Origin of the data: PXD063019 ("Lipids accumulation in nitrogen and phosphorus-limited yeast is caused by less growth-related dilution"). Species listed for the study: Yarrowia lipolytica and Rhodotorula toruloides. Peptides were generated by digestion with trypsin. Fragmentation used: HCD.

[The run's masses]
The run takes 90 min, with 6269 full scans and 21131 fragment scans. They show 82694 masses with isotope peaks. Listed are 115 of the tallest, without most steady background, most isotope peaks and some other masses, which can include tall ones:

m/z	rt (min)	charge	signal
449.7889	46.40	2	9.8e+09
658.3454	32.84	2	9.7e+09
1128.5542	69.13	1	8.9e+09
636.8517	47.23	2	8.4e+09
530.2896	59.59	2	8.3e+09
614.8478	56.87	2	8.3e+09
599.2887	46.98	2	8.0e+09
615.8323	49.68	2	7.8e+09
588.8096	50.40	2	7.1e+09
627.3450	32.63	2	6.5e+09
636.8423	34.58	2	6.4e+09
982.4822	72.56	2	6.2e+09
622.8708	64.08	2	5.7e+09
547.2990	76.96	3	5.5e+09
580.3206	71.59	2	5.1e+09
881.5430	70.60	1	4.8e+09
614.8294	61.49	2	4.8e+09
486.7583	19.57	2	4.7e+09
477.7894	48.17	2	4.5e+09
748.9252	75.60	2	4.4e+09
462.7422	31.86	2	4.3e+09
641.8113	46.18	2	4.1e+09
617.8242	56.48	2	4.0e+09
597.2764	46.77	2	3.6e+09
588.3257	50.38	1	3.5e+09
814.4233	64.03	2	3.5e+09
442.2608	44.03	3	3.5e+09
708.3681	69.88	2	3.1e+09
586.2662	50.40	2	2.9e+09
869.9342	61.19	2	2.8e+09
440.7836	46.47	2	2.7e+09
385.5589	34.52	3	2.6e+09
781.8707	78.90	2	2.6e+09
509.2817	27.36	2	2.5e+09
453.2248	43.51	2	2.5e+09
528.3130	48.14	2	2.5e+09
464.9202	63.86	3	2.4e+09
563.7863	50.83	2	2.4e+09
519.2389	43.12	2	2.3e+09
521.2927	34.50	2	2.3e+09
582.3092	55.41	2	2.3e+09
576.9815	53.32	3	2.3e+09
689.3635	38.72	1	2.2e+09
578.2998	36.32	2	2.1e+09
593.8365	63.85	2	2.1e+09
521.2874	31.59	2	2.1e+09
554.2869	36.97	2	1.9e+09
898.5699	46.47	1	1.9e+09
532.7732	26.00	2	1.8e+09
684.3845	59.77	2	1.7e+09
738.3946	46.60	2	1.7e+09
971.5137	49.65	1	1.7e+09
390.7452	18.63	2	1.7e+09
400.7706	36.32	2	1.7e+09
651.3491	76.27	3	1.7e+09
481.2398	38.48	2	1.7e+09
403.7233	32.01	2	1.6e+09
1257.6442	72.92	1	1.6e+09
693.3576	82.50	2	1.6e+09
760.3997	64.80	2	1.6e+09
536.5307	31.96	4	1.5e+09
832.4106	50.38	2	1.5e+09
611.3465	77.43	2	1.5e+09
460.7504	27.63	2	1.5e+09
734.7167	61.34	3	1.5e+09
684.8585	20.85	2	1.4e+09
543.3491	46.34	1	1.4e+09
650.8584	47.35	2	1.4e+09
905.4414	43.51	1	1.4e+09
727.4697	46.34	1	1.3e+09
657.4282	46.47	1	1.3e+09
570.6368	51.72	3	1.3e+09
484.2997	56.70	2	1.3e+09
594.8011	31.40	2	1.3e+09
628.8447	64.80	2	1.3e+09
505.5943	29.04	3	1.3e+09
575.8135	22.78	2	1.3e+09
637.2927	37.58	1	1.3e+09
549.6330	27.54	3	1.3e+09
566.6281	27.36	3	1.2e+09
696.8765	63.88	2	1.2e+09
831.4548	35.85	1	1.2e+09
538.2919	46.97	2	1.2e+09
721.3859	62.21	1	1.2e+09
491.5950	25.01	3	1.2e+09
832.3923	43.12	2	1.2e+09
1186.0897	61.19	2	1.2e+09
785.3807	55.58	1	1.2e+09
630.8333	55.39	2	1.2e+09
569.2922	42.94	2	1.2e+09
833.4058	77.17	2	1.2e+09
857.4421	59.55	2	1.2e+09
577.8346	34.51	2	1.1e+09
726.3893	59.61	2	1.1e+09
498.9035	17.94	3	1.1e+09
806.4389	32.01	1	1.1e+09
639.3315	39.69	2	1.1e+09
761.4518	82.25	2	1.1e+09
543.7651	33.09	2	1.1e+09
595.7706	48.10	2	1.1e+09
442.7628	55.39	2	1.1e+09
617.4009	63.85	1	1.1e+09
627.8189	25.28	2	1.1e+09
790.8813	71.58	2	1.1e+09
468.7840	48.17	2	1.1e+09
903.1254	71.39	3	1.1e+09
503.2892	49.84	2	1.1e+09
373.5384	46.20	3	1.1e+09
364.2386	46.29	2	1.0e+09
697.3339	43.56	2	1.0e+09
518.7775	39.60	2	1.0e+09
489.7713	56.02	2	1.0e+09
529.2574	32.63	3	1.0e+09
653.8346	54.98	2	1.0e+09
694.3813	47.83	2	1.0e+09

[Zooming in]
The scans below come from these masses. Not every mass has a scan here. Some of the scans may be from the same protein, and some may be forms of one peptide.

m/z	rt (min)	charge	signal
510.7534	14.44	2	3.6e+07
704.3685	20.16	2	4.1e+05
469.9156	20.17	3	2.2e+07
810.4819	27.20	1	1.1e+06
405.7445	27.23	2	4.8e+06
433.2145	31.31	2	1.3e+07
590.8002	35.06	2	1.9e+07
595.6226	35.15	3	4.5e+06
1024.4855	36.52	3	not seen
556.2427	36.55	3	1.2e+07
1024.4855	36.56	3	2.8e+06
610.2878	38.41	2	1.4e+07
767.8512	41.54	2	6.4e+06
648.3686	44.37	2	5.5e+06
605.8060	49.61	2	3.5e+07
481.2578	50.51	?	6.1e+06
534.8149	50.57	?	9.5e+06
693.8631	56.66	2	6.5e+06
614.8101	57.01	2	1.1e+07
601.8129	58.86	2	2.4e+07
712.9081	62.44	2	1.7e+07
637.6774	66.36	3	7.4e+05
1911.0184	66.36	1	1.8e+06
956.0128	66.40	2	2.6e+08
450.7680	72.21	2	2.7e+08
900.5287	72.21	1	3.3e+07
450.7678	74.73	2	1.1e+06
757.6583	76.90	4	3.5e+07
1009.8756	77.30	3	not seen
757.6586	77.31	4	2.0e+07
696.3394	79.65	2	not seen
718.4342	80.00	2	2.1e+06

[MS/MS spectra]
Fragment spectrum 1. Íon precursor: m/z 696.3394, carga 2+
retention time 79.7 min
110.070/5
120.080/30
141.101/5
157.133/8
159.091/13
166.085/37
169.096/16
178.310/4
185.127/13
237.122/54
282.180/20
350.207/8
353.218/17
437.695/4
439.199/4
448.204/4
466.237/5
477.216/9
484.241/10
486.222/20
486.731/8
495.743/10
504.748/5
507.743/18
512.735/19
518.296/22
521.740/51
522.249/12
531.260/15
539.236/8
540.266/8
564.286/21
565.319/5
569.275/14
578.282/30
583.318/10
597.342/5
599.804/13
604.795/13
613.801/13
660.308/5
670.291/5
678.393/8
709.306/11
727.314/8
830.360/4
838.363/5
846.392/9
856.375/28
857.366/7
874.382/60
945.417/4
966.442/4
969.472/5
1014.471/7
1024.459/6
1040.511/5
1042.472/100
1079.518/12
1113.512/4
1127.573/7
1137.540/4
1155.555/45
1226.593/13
Ion assignments: y1 (166.09); y2 (237.12); y3 (350.21); y5 (518.30); b4 (539.24); b6 (727.31); b7 (874.38); b7^2 (437.70); b8^2 (486.22); b9 (1042.47); b9^2 (521.74); b10 (1155.56); b10^2 (578.28); b11 (1226.59); b11^2 (613.80); b6-H2O (709.31); b7-H2O (856.38); b8-H2O^2 (477.22); b9-H2O (1024.46); b9-H2O^2 (512.74); b10-H2O (1137.54); b10-H2O^2 (569.28); b11-H2O^2 (604.80); a7 (846.39); a9 (1014.47); int. PA-CO (141.10); int. AL-CO (157.13); int. PA (169.10); int. AL (185.13); int. PAL (282.18); int. PALA (353.22); imm H (110.07); imm F (120.08); imm W (159.09)
Leading candidate: WSHQSTFPALAF
Probability: 99%
From: NudC domain-containing protein 1 (FGENESH: predicted gene_5.604, A0A0K3CE39)

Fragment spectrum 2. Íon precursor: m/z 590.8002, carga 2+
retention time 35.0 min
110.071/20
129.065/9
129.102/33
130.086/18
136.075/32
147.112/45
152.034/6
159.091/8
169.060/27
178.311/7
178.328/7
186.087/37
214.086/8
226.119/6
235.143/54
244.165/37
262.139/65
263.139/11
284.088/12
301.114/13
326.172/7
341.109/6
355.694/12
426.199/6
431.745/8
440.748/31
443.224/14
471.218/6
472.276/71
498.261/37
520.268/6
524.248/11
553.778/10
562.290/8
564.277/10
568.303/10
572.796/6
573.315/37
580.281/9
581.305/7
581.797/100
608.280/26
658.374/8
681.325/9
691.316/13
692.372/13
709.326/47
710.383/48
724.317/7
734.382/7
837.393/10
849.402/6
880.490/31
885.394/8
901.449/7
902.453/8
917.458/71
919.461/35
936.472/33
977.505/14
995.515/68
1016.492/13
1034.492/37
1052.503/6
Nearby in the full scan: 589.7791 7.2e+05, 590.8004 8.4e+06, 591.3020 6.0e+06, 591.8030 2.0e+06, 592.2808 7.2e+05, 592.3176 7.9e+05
Ion assignments: y1 (147.11); y2 (262.14); y4 (472.28); y6 (710.38); y6^2 (355.69); y8 (880.49); y8^2 (440.75); y9 (995.52); y9^2 (498.26); y10^2 (562.29); b2 (186.09); b3 (301.11); b5 (471.22); b6 (608.28); b7 (709.33); b9 (919.46); b10 (1034.49); y1-H2O (129.10); y1-NH3 (130.09); y6-H2O (692.37); y8-H2O^2 (431.75); y9-H2O (977.51); y10-NH3^2 (553.78); b2-NH3 (169.06); b3-NH3 (284.09); b4-NH3 (341.11); b7-H2O (691.32); b9-H2O (901.45); a5 (443.22); a6 (580.28); parent-H2O^2 (581.80); int. PID (326.17); imm H (110.07)
Leading candidate: GQDGLHTPIDK
Probability: 99%
From: Salivary gland secretion 1 (FGENESH: predicted gene_14.135, A0A0K3CM42)

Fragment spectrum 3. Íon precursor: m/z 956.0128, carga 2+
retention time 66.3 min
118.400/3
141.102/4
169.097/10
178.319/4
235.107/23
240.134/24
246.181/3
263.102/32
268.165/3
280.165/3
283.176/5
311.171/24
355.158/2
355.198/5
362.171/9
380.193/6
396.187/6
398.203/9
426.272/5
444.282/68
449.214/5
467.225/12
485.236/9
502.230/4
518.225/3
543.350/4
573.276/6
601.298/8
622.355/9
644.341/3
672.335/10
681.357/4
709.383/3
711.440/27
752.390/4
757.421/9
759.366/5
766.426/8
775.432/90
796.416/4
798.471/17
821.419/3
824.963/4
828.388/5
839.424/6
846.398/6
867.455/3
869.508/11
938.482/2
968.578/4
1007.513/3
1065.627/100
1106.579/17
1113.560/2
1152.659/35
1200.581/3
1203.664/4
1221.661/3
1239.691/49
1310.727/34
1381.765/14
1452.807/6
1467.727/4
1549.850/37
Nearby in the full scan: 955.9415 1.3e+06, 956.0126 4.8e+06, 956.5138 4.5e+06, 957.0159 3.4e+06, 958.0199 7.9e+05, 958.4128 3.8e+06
Ion assignments: y2 (246.18); y4 (444.28); y5 (543.35); y7 (711.44); y8 (798.47); y9 (869.51); y10 (968.58); y11 (1065.63); y12 (1152.66); y13 (1239.69); y14 (1310.73); y15 (1381.77); y16 (1452.81); y17 (1549.85); y17^2 (775.43); y18^2 (824.96); b2 (263.10); b3 (362.17); b6 (601.30); b7 (672.34); b8 (759.37); b9 (846.40); b12 (1113.56); b13 (1200.58); y4-H2O (426.27); y17-H2O^2 (766.43); b9-H2O (828.39); a2 (235.11); a7 (644.34); int. PA-CO (141.10); int. PA (169.10); int. PAA (240.13); int. VPA (268.17); int. PAAA (311.17); int. SPVA (355.20); int. PAAAS (398.20); int. PAAASS (485.24)
Leading candidate: DFVPAAASSPVASPAVPTVK
Probability: 99%
From: MICOS complex subunit MIC60 (FGENESH: predicted gene_1.532, A0A0K3CBZ7)

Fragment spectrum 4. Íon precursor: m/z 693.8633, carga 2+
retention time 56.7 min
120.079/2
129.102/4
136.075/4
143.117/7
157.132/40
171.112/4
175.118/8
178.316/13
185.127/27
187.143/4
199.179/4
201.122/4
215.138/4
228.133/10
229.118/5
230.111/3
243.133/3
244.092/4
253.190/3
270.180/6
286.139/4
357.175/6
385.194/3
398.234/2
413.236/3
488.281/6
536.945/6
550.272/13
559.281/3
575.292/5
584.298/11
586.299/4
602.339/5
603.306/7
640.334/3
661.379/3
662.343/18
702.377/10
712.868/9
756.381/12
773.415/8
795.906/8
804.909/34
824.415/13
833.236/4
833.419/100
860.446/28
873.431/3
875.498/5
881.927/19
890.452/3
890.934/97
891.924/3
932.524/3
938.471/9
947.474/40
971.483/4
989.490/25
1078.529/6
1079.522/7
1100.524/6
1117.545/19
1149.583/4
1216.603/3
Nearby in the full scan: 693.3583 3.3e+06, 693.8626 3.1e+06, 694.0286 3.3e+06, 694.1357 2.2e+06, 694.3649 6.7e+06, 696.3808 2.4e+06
Ion assignments: y1 (175.12); y4 (488.28); y5 (603.31); y6 (702.38); y7 (773.42); y8 (860.45); y9 (989.49); y10 (1117.55); y10^2 (559.28); y11 (1216.60); b2 (171.11); b3 (270.18); b4 (398.23); y7-NH3 (756.38); y9-H2O (971.48); y10-NH3 (1100.52); y10-H2O^2 (550.27); a2 (143.12); int. AVD (286.14); int. VQE (357.18)
Leading candidate: GLVQESAVDALER
Probability: 99%
From: Proteophosphoglycan ppg4 (FGENESH: predicted gene_13.142, A0A0K3CT94)

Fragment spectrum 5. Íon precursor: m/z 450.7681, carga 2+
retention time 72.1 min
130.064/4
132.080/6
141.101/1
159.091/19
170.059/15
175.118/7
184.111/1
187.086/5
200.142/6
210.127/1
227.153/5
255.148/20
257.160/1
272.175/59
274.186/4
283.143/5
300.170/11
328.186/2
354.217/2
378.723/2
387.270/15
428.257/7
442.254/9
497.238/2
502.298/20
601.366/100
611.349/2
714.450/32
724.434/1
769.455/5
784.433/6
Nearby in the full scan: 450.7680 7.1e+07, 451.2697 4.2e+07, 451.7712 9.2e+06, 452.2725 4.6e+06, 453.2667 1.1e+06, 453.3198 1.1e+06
Ion assignments: y1 (175.12); y2 (274.19); y3 (387.27); y4 (502.30); y5 (601.37); y6 (714.45); b2 (300.17); y2-NH3 (257.16); a2 (272.18); parent-NH3^2 (442.25); int. IVD (328.19); imm W (159.09)
Leading candidate: WIVDLVR
Probability: 99%
From: Eukaryotic translation initiation factor 3 subunit E (FGENESH: predicted gene_5.312, A0A0K3CI66)

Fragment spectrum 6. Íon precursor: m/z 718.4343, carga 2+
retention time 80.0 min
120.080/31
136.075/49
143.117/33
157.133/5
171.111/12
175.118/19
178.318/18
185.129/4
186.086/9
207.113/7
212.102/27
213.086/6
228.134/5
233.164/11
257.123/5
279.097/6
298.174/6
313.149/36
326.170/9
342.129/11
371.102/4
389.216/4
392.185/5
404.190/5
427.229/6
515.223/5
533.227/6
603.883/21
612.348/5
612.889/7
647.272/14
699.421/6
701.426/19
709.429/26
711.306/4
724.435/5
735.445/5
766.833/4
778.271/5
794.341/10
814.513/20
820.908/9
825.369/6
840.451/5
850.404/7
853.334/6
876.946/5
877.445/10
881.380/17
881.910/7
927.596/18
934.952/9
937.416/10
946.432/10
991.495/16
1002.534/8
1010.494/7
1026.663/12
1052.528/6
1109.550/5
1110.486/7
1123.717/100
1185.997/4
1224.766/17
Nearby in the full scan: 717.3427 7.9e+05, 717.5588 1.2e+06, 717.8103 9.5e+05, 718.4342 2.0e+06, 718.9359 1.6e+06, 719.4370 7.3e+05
Ion assignments: y1 (175.12); y6 (701.43); y7 (814.51); y8 (927.60); y9 (1026.66); y10 (1123.72); y11 (1224.77); y11^2 (612.89); b2 (212.10); b3 (313.15); b7 (735.45); y11-H2O^2 (603.88); parent-H2O^2 (709.43); int. LA-CO (157.13); int. LA (185.13); int. TPV (298.17)
Leading candidate: PNTPVILATQLIR
Probability: 99%
From: Delta-aminolevulinic acid dehydratase (FGENESH: predicted gene_3.570, A0A0K3CBJ4)

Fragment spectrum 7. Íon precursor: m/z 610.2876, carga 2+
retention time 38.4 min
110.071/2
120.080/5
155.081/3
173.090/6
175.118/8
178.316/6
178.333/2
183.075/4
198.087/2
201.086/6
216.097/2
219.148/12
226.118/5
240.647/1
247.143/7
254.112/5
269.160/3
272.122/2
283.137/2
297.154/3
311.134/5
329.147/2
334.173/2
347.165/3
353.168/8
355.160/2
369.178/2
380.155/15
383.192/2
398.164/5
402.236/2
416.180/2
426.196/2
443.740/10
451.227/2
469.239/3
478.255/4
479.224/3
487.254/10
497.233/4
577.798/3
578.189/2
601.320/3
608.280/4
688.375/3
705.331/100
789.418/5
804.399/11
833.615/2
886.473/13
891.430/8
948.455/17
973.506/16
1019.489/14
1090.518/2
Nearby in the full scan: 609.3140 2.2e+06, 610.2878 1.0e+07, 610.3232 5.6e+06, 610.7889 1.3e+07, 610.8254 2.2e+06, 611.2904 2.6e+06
Ion assignments: y1 (175.12); y3 (347.17); y5 (608.28); y6 (705.33); y6^2 (353.17); y7 (804.40); y8 (891.43); y9 (948.46); y10 (1019.49); y11 (1090.52); b2 (201.09); b3 (272.12); b4 (329.15); b5 (416.18); b2-H2O (183.08); b3-H2O (254.11); b4-H2O (311.13); b5-H2O (398.16); b6-H2O (497.23); a2 (173.09); int. AGS-H2O (198.09); int. AGS (216.10); imm F (120.08)
Leading candidate: EAAGSVPNFGDR
Probability: 99%
From: Delta-aminolevulinic acid dehydratase (FGENESH: predicted gene_3.570, A0A0K3CBJ4)

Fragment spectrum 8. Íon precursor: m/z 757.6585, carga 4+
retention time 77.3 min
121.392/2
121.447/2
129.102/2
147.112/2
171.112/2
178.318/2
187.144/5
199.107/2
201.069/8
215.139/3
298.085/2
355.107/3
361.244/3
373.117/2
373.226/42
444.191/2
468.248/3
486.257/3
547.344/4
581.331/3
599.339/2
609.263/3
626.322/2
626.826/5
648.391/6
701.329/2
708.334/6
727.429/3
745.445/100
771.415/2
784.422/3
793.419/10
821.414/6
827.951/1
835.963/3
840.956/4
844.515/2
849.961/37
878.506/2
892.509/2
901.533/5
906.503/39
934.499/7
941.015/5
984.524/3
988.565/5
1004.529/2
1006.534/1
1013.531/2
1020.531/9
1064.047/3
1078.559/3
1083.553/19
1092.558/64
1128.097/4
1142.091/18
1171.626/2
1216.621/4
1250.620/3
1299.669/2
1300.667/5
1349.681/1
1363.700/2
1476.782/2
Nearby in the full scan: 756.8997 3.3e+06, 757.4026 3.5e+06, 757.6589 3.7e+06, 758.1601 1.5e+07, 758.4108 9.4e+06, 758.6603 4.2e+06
Ion assignments: y1 (147.11); y3 (361.24); y5 (547.34); y6 (648.39); y7 (745.45); y7^2 (373.23); y8 (844.52); y9 (901.53); y10 (988.57); y11 (1216.62); b6 (609.26); b7 (708.33); b8 (821.41); b9 (934.50); b15^2 (793.42); b16^2 (849.96); b17^2 (906.50); b18^2 (1020.53); b19^2 (1064.05); b20^2 (1092.56); b21^2 (1142.09); y1-H2O (129.10); y7-H2O (727.43); b10-H2O (1013.53); b15-H2O^2 (784.42); b16-H2O^2 (840.96); b20-H2O^2 (1083.55); int. PT-CO (171.11); int. TI-CO (187.14); int. PT (199.11); int. TI (215.14); int. C(+125.05)SG-H2O (355.11); int. C(+125.05)SG (373.12); int. PTSVT (486.26); int. PTSVTI (599.34)
Leading candidate: ASSPEHVILPARPETILC(+125.05)SGVPTSVTIK
Probability: 99%
From: Eukaryotic translation initiation factor 3 subunit E (FGENESH: predicted gene_5.312, A0A0K3CI66)

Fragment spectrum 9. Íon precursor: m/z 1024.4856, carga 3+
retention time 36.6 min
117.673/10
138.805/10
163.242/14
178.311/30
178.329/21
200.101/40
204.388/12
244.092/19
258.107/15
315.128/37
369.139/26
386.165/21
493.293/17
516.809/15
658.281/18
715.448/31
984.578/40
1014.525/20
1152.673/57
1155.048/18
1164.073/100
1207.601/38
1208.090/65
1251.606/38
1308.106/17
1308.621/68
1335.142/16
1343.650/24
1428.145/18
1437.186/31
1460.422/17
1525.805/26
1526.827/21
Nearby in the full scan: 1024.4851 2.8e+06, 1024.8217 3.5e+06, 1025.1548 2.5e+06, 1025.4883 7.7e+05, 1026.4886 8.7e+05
Ion assignments: y6 (715.45); y9 (984.58); y11 (1152.67); y15 (1525.81); y21^2 (1014.53); y24^2 (1164.07); y25^2 (1207.60); y27^2 (1308.11); y28^2 (1343.65); b2 (200.10); b3 (315.13); b4 (386.17); b7 (658.28); y28-NH3^2 (1335.14); y30-NH3^2 (1428.15); b4-NH3 (369.14); int. QD (244.09); int. DAA (258.11)
Leading candidate: AQDAANSSPSDSGAATN(+0.98)GQSTPAPTAPTLTRK
Probability: 70%
Competing matches: AQDAANSSPSDSGAATNGQ(+0.98)STPAPTAPTLTRK - 5%
The site of the modification is ambiguous.
From: ubiquitinyl hydrolase 1 (FGENESH: predicted gene_1.589, A0A0K3C7C3), if the peptide is right

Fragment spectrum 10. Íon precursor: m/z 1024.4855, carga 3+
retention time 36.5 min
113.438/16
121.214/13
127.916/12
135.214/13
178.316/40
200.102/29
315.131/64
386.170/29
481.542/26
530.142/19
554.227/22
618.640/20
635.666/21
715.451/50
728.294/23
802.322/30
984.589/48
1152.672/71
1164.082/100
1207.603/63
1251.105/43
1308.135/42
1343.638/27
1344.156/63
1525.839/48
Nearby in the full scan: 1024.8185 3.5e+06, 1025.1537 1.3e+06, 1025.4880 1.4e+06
Ion assignments: y6 (715.45); y9 (984.59); y11 (1152.67); y15 (1525.84); y24^2 (1164.08); y25^2 (1207.60); y26^2 (1251.11); y27^2 (1308.14); y28^2 (1343.64); b2 (200.10); b3 (315.13); b4 (386.17); b6-NH3 (554.23); b8-NH3 (728.29)
Leading candidate: AQDAANSSPSDSGAATN(+0.98)GQSTPAPTAPTLTRK
Probability: 80%
From: ubiquitinyl hydrolase 1 (FGENESH: predicted gene_1.589, A0A0K3C7C3), if the peptide is right

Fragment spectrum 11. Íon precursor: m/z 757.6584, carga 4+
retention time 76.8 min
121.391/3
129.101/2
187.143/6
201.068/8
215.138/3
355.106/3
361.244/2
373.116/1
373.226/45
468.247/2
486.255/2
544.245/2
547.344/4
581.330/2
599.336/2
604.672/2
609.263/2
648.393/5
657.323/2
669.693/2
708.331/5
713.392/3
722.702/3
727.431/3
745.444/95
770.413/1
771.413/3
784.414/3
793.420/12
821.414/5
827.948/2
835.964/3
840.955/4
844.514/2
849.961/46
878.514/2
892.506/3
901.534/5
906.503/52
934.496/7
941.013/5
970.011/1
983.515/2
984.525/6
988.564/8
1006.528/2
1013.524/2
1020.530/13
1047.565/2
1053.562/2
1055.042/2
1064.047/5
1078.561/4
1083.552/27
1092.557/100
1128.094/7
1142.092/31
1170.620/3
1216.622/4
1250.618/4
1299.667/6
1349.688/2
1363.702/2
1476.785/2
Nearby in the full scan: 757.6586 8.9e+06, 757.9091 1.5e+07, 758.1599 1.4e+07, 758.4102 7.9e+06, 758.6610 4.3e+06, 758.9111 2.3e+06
The same precursor as scan 8 and at about the same time. Shared peaks include scan 8's y5, y6, y7, y7^2, y8, y9, y10 and y11.
Ion assignments: y3 (361.24); y5 (547.34); y6 (648.39); y7 (745.44); y7^2 (373.23); y8 (844.51); y9 (901.53); y10 (988.56); y11 (1216.62); y19^2 (1047.57); b6 (609.26); b7 (708.33); b8 (821.41); b9 (934.50); b15^2 (793.42); b16^2 (849.96); b17^2 (906.50); b17^3 (604.67); b18^2 (1020.53); b19^2 (1064.05); b20^2 (1092.56); b21^2 (1142.09); y1-H2O (129.10); y7-H2O (727.43); y13-NH3^2 (713.39); b15-H2O^2 (784.41); b16-H2O^2 (840.96); b19-H2O^2 (1055.04); b20-H2O^2 (1083.55); int. TI-CO (187.14); int. TI (215.14); int. C(+125.05)SG-H2O (355.11); int. C(+125.05)SG (373.12); int. PTSVT (486.26); int. PTSVTI (599.34)
Leading candidate: ASSPEHVILPARPETILC(+125.05)SGVPTSVTIK
Probability: 99%
From: Eukaryotic translation initiation factor 3 subunit E (FGENESH: predicted gene_5.312, A0A0K3CI66)

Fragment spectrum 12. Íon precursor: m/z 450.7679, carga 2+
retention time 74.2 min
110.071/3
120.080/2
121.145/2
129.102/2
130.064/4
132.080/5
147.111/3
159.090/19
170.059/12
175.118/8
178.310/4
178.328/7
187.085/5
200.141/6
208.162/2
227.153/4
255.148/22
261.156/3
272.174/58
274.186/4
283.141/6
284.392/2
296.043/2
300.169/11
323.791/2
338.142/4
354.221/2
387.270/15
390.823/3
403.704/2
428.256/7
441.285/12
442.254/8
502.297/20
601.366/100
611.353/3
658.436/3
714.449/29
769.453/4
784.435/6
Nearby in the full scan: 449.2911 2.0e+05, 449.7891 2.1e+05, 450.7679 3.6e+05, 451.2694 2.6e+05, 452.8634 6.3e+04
The same precursor as scan 5, but 2 min later. Recurring here: scan 5's b2, y1, y2, y3, y4, y5 and y6.
Ion assignments: y1 (175.12); y2 (274.19); y3 (387.27); y4 (502.30); y5 (601.37); y6 (714.45); b2 (300.17); a2 (272.17); parent-NH3^2 (442.25); imm W (159.09)
Leading candidate: WIVDLVR
Probability: 99%
From: Eukaryotic translation initiation factor 3 subunit E (FGENESH: predicted gene_5.312, A0A0K3CI66)

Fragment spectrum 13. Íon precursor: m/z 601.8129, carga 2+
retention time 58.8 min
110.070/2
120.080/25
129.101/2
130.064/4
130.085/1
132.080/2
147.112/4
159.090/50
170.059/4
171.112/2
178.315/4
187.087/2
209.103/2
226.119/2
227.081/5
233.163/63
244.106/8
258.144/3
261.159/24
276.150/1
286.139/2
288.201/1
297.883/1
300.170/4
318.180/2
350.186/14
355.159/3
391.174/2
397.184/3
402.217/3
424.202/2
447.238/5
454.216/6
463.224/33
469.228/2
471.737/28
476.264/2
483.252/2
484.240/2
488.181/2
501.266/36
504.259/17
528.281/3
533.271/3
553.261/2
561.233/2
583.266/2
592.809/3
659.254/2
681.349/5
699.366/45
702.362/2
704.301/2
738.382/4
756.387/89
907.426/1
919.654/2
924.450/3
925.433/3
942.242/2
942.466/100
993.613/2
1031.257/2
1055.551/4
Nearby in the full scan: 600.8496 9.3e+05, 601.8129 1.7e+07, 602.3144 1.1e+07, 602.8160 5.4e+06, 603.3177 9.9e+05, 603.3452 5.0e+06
Ion assignments: y1 (147.11); y4 (501.27); y6 (699.37); y6^2 (350.19); y7 (756.39); y8 (942.47); y8^2 (471.74); y9 (1055.55); y9^2 (528.28); b2 (261.16); b3 (447.24); b4 (504.26); b6 (702.36); y1-H2O (129.10); y1-NH3 (130.09); y2-H2O (258.14); y4-H2O (483.25); y4-NH3 (484.24); y6-H2O (681.35); y7-H2O (738.38); y8-H2O (924.45); y8-NH3 (925.43); y8-NH3^2 (463.22); a2 (233.16); a4 (476.26); parent-H2O^2 (592.81); int. PQ (226.12); int. WG (244.11); int. LW (300.17); int. PQE (355.16); int. PTPQE (553.26); imm F (120.08); imm W (159.09)
Leading candidate: FLWGPTPQEK
Probability: 99%
From: Snf7-domain containing protein (FGENESH: predicted gene_3.276, A0A0K3C8C2)

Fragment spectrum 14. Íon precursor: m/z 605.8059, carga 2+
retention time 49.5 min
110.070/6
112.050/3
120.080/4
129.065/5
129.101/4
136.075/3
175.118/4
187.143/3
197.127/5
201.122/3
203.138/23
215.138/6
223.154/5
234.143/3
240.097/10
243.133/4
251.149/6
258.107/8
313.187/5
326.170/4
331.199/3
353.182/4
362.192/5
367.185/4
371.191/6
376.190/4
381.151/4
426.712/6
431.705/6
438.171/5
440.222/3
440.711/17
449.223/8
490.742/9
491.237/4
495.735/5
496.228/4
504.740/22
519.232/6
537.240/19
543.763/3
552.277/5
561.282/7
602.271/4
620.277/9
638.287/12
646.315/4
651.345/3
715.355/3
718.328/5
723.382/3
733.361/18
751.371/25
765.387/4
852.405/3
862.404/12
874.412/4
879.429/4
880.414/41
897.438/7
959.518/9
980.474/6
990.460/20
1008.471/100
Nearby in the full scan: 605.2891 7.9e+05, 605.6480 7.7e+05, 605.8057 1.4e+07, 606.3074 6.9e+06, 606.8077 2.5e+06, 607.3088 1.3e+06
Ion assignments: y2 (203.14); y3 (331.20); b3 (381.15); b4 (438.17); b5 (537.24); b6 (638.29); b7 (751.37); b7^2 (376.19); b8 (880.41); b8^2 (440.71); b9 (1008.47); b9^2 (504.74); b10^2 (561.28); y3-H2O (313.19); b5-H2O (519.23); b6-H2O (620.28); b7-H2O (733.36); b7-H2O^2 (367.19); b8-H2O (862.40); b8-H2O^2 (431.71); b9-H2O (990.46); b9-H2O^2 (495.74); b9-NH3^2 (496.23); b10-H2O^2 (552.28); a9 (980.47); int. TL-CO (187.14); int. TL-H2O (197.13); int. VT (201.12); int. TL (215.14); int. EQ-H2O (240.10); int. LE (243.13); int. EQ (258.11); int. LEQ-H2O (353.18); int. LEQ (371.19); imm H (110.07)
Leading candidate: ENHGVTLEQIA
Probability: 99%
From: Eukaryotic translation initiation factor 3 subunit E (FGENESH: predicted gene_5.312, A0A0K3CI66)

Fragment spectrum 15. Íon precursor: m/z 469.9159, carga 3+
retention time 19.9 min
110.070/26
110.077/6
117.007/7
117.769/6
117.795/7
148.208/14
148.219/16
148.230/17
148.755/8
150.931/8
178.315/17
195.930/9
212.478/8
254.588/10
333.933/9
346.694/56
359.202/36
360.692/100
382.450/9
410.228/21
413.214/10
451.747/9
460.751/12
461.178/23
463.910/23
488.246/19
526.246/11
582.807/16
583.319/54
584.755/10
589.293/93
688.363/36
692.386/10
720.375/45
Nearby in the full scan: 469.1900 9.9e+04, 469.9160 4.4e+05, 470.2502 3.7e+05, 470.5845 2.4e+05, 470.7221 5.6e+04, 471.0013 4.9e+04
Ion assignments: y3 (359.20); y4 (488.25); y5 (589.29); y6 (688.36); y7^2 (413.21); y10^2 (582.81); b5 (583.32); b6 (720.38); b6^2 (360.69); b7^2 (410.23); b8^2 (460.75); b8-H2O^2 (451.75); a6 (692.39); parent-H2O^3 (463.91); imm H (110.07)
Leading candidate: SRPLEHVTEPSR
Probability: 99%
From: Proteophosphoglycan ppg4 (FGENESH: predicted gene_13.142, A0A0K3CT94)

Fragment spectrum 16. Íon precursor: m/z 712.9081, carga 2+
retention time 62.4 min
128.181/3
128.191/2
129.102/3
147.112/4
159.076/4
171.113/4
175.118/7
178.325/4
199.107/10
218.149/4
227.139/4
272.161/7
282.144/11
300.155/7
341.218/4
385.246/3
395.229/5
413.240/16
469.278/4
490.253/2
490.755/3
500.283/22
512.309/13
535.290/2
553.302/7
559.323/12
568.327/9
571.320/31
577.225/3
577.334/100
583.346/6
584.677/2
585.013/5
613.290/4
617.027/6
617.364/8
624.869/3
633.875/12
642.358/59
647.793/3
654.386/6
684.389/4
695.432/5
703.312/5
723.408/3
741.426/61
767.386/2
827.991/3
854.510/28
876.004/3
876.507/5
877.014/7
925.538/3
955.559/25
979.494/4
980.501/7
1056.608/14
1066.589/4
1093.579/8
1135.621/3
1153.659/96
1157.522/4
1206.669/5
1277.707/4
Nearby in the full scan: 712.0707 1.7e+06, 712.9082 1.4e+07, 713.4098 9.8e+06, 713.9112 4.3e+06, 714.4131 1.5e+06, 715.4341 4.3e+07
Ion assignments: y1 (175.12); y4 (500.28); y6 (642.36); y7 (741.43); y9 (955.56); y10 (1056.61); y11 (1153.66); y11^2 (577.33); y12^2 (633.88); b2 (159.08); b3 (272.16); b7 (684.39); b10 (925.54); y9-H2O^2 (469.28); y11-H2O^2 (568.33); y12-H2O^2 (624.87); b6-H2O (553.30); int. VA (171.11); int. PT (199.11); int. PTT-H2O (282.14); int. PTT (300.16); int. TLVA (385.25); int. IPTT (413.24); int. PTTLV (512.31); int. PTTLVA (583.35)
Leading candidate: SAIPTTLVAAPVER
Probability: 99%
From: FGENESH: predicted gene_10.30 protein (FGENESH: predicted gene_10.30, A0A0K3CKX2)

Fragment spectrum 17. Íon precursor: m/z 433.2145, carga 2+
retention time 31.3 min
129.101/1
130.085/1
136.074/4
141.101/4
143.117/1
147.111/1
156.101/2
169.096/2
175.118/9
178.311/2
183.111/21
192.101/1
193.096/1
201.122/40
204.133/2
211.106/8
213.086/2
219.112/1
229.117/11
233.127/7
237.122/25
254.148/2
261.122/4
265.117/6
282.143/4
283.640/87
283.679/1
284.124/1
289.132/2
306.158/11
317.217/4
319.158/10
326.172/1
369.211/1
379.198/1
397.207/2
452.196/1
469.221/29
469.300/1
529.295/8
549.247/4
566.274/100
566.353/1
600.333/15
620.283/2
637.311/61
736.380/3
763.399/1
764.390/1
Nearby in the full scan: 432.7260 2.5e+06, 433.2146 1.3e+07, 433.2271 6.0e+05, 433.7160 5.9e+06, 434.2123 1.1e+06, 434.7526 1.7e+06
Ion assignments: y1 (175.12); y2 (306.16); y3 (469.22); y4 (566.27); y4^2 (283.64); y5 (637.31); y5^2 (319.16); y6 (736.38); b2 (229.12); b4 (397.21); y2-NH3 (289.13); y3-NH3 (452.20); y4-NH3 (549.25); y5-NH3 (620.28); b2-H2O (211.11); b3-H2O (282.14); b4-H2O (379.20); a2 (201.12); a4 (369.21); int. AP-CO (141.10); int. AP (169.10); int. PY-CO (233.13); int. PY (261.12); imm Y (136.07)
Leading candidate: EVAPYMR
Probability: 99%
From: 3-oxoacyl-[acyl-carrier protein] reductase (Rt10032_c15g5414, A0A511KM25)

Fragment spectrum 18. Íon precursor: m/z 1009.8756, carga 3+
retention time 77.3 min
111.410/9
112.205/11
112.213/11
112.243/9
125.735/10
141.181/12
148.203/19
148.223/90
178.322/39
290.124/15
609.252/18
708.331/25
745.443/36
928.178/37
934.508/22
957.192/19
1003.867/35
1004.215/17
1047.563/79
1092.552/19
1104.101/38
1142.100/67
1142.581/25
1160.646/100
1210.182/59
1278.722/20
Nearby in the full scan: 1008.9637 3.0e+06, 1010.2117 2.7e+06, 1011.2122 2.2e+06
The same neutral mass as scan 8, at another charge and at about the same time. Shared peaks include that scan's b6, b7, b9, b20^2, b21^2 and y7.
Ion assignments: y7 (745.44); y19^2 (1047.56); y20^2 (1104.10); y21^2 (1160.65); y22^2 (1210.18); y23^2 (1278.72); y25^3 (928.18); y26^3 (957.19); b6 (609.25); b7 (708.33); b9 (934.51); b20^2 (1092.55); b21^2 (1142.10); parent-H2O^3 (1003.87); parent-NH3^3 (1004.22)
Leading candidate: ASSPEHVILPARPETILC(+125.05)SGVPTSVTIK
Probability: 90%
From: Eukaryotic translation initiation factor 3 subunit E (FGENESH: predicted gene_5.312, A0A0K3CI66)

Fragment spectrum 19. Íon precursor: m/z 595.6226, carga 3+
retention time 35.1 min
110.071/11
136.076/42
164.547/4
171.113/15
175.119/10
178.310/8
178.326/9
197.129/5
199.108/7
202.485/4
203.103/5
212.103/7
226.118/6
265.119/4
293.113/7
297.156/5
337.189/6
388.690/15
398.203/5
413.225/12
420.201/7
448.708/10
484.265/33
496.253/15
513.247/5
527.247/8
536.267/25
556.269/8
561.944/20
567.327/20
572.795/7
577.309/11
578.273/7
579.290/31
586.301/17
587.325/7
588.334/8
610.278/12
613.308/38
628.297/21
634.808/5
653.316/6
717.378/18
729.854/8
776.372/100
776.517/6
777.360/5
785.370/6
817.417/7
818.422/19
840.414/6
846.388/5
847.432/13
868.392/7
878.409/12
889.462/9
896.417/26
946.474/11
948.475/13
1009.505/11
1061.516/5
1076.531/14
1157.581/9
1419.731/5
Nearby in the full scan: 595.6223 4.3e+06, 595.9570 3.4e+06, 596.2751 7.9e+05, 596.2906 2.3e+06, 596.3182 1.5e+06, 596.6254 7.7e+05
Ion assignments: y1 (175.12); y3 (413.23); y4 (484.27); y5 (613.31); y6 (776.37); y6^2 (388.69); y7 (889.46); y8 (946.47); y10 (1157.58); y10^2 (579.29); y13^2 (729.85); y15^3 (561.94); b2 (199.11); b4 (398.20); b6 (628.30); b9 (896.42); b10 (1009.51); y11-H2O^2 (634.81); y14-NH3^2 (785.37); b6-H2O (610.28); b9-H2O (878.41); a2 (171.11); int. PN (212.10); int. PQ (226.12); int. YE-CO (265.12); int. YE (293.11); int. PQA (297.16); int. PQATE (527.25); imm H (110.07); imm Y (136.08)
Leading candidate: TPQATEPNGIYEATHR
Probability: 98%
From: Salivary gland secretion 1 (FGENESH: predicted gene_14.135, A0A0K3CM42)

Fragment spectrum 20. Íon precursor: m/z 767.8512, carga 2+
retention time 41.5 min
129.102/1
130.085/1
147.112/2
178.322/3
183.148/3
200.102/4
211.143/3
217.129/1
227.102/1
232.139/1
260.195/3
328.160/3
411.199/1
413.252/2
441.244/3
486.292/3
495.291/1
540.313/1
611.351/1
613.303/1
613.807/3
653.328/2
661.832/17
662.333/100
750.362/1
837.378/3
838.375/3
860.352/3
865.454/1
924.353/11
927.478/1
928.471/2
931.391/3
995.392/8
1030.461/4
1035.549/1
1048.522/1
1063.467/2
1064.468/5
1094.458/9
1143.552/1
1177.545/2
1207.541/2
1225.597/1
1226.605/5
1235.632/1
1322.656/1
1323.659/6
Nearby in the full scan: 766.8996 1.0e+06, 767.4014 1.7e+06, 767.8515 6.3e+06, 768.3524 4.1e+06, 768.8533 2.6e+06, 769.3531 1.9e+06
Ion assignments: y2 (232.14); y8 (924.35); y9 (995.39); y10 (1094.46); y11 (1207.54); b3 (200.10); b4 (328.16); b5 (441.24); b6 (540.31); b7 (611.35); y8-CH4SO (860.35); y9-CH4SO (931.39); y10-CH4SO (1030.46); a5 (413.25)
Leading candidate: AGAQIVAPSDMM(+15.99)DGR
Probability: 50%
Competing matches: AGAQIVAPSDM(+15.99)MDGR - 40%
The site of the modification is ambiguous.
From: Delta-aminolevulinic acid dehydratase (FGENESH: predicted gene_3.570, A0A0K3CBJ4)

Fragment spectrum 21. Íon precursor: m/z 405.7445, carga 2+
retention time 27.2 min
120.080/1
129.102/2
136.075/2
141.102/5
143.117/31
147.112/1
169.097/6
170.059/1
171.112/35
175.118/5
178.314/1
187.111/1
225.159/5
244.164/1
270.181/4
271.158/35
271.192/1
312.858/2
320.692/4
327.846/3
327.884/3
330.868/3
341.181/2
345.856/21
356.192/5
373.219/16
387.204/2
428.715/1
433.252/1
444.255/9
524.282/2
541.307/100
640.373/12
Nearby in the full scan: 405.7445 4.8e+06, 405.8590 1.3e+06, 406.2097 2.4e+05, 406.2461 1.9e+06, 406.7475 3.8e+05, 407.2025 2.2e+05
Ion assignments: y1 (175.12); y3 (373.22); y4 (444.26); y5 (541.31); y5^2 (271.16); y6 (640.37); y6^2 (320.69); b2 (171.11); b3 (270.18); y3-NH3 (356.19); y5-NH3 (524.28); a2 (143.12); int. PA-CO (141.10); int. PA (169.10)
Leading candidate: AVVPAPTR
Probability: 99%
From: RNA polymerase II degradation factor 1 (FGENESH: predicted gene_17.105, A0A0K3CVP8)

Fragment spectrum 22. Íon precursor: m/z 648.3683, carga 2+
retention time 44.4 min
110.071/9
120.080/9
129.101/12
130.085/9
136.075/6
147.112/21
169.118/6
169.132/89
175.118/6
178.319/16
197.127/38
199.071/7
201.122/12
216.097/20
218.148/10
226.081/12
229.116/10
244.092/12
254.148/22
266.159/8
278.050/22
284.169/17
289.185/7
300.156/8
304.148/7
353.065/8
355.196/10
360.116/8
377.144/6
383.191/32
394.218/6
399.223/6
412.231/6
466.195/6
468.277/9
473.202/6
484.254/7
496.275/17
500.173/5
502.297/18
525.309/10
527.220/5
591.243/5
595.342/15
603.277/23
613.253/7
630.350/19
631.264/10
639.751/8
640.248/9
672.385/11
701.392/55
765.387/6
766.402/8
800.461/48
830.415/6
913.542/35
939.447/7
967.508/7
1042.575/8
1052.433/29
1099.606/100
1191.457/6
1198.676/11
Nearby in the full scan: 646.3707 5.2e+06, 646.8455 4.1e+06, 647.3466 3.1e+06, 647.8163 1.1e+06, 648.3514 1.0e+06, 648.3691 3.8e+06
Ion assignments: y1 (147.11); y2 (218.15); y5 (502.30); y6 (630.35); y7 (701.39); y8 (800.46); y9 (913.54); y10 (1042.58); y11 (1099.61); y12 (1198.68); b2 (197.13); b3 (254.15); b4 (383.19); b5 (496.28); b6 (595.34); y1-H2O (129.10); y1-NH3 (130.09); y2-NH3 (201.12); a2 (169.13); a4 (355.20); a5 (468.28); int. GEL (300.16); int. VGEL (399.22)
Leading candidate: PVGELVAQGNIAK
Probability: 99%
From: LPPG:FO 2-phospho-L-lactate transferase CofD/UPF0052 (AAT19DRAFT_14671, A0A2T0A8G9)

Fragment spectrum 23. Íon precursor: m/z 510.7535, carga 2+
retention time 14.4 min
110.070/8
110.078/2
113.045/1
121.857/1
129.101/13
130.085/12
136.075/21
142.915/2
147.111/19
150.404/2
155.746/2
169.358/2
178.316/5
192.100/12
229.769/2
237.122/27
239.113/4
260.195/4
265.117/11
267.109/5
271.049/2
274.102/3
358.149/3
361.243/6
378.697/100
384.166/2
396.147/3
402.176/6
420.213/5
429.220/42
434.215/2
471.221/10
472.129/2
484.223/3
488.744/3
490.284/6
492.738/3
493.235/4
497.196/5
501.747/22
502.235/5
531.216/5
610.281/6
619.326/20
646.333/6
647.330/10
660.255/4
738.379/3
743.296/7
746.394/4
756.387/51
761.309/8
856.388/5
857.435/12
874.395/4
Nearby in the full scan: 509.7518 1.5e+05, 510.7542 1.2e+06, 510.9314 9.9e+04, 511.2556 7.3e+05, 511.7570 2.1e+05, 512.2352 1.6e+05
Ion assignments: y1 (147.11); y2 (260.20); y3 (361.24); y4 (490.28); y5 (619.33); y6 (756.39); y6^2 (378.70); y7 (857.44); y7^2 (429.22); b2 (265.12); b3 (402.18); b4 (531.22); b5 (660.26); b6 (761.31); b7 (874.40); y1-H2O (129.10); y1-NH3 (130.09); y6-H2O (738.38); y7-H2O^2 (420.21); b3-H2O (384.17); b6-H2O (743.30); b7-H2O (856.39); a2 (237.12); parent-H2O^2 (501.75); parent-NH3^2 (502.24); int. TH (239.11); int. HE (267.11); int. HEE (396.15); int. THEE (497.20); imm H (110.07); imm Y (136.08)
Leading candidate: YTHEETLK
Probability: 99%
From: Eukaryotic translation initiation factor 3 subunit E (FGENESH: predicted gene_5.312, A0A0K3CI66)

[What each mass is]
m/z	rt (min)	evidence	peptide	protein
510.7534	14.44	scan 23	YTHEETLK	Eukaryotic translation initiation factor 3 subunit E (A0A0K3CI66)
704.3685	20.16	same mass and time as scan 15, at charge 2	SRPLEHVTEPSR	Proteophosphoglycan ppg4 (A0A0K3CT94)
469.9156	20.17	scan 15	SRPLEHVTEPSR	Proteophosphoglycan ppg4 (A0A0K3CT94)
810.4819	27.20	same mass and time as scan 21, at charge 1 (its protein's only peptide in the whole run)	AVVPAPTR	RNA polymerase II degradation factor 1 (A0A0K3CVP8) (rests on one peptide)
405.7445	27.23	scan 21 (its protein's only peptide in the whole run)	AVVPAPTR	RNA polymerase II degradation factor 1 (A0A0K3CVP8) (rests on one peptide)
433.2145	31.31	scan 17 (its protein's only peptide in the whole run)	EVAPYMR	3-oxoacyl-[acyl-carrier protein] reductase (A0A511KM25) (rests on one peptide)
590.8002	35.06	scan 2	GQDGLHTPIDK	Salivary gland secretion 1 (A0A0K3CM42)
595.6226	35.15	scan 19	TPQATEPNGIYEATHR	Salivary gland secretion 1 (A0A0K3CM42)
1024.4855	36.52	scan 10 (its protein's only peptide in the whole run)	AQDAANSSPSDSGAATN(+0.98)GQSTPAPTAPTLTRK (uncertain)	ubiquitinyl hydrolase 1 (A0A0K3C7C3), if the peptide is right (rests on one peptide)
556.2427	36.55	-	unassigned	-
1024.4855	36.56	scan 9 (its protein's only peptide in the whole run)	AQDAANSSPSDSGAATN(+0.98)GQSTPAPTAPTLTRK (uncertain)	ubiquitinyl hydrolase 1 (A0A0K3C7C3), if the peptide is right (rests on one peptide)
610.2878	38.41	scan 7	EAAGSVPNFGDR	Delta-aminolevulinic acid dehydratase (A0A0K3CBJ4)
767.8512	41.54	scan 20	AGAQIVAPSDMM(+15.99)DGR (site uncertain)	Delta-aminolevulinic acid dehydratase (A0A0K3CBJ4)
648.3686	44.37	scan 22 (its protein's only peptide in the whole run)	PVGELVAQGNIAK	LPPG:FO 2-phospho-L-lactate transferase CofD/UPF0052 (A0A2T0A8G9) (rests on one peptide)
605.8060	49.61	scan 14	ENHGVTLEQIA	Eukaryotic translation initiation factor 3 subunit E (A0A0K3CI66)
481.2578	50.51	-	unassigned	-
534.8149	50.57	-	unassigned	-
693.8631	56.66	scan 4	GLVQESAVDALER	Proteophosphoglycan ppg4 (A0A0K3CT94)
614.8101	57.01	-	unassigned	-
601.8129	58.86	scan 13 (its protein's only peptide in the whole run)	FLWGPTPQEK	Snf7-domain containing protein (A0A0K3C8C2) (rests on one peptide)
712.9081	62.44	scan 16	SAIPTTLVAAPVER	FGENESH: predicted gene_10.30 protein (A0A0K3CKX2)
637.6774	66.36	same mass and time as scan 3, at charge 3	DFVPAAASSPVASPAVPTVK	MICOS complex subunit MIC60 (A0A0K3CBZ7)
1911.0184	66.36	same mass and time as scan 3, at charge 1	DFVPAAASSPVASPAVPTVK	MICOS complex subunit MIC60 (A0A0K3CBZ7)
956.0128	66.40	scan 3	DFVPAAASSPVASPAVPTVK	MICOS complex subunit MIC60 (A0A0K3CBZ7)
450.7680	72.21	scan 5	WIVDLVR	Eukaryotic translation initiation factor 3 subunit E (A0A0K3CI66)
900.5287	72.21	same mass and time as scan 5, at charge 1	WIVDLVR	Eukaryotic translation initiation factor 3 subunit E (A0A0K3CI66)
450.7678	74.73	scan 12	WIVDLVR	Eukaryotic translation initiation factor 3 subunit E (A0A0K3CI66)
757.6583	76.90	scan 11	ASSPEHVILPARPETILC(+125.05)SGVPTSVTIK	Eukaryotic translation initiation factor 3 subunit E (A0A0K3CI66)
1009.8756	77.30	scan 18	ASSPEHVILPARPETILC(+125.05)SGVPTSVTIK	Eukaryotic translation initiation factor 3 subunit E (A0A0K3CI66)
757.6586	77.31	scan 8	ASSPEHVILPARPETILC(+125.05)SGVPTSVTIK	Eukaryotic translation initiation factor 3 subunit E (A0A0K3CI66)
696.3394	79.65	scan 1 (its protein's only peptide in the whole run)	WSHQSTFPALAF	NudC domain-containing protein 1 (A0A0K3CE39) (rests on one peptide)
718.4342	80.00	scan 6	PNTPVILATQLIR	Delta-aminolevulinic acid dehydratase (A0A0K3CBJ4)

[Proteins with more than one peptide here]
- Scans 2 and 19: 2 peptides of Salivary gland secretion 1 (FGENESH: predicted gene_14.135, A0A0K3CM42). These scans cover residues 194-209 and 386-396 of its 603 residues.
- Scans 4 and 15: 2 peptides of Proteophosphoglycan ppg4 (FGENESH: predicted gene_13.142, A0A0K3CT94). These scans cover residues 145-157 and 653-664 of its 1083 residues.
- Scans 5, 8, 11, 12, 14, 18 and 23: 4 peptides of Eukaryotic translation initiation factor 3 subunit E (FGENESH: predicted gene_5.312, A0A0K3CI66). These scans cover residues 322-349, 829-836, 922-932 and 1188-1194 of its 1306 residues.
- Scans 6, 7 and 20: 3 peptides of Delta-aminolevulinic acid dehydratase (FGENESH: predicted gene_3.570, A0A0K3CBJ4). These scans cover residues 102-114, 177-191 and 227-238 of its 1732 residues.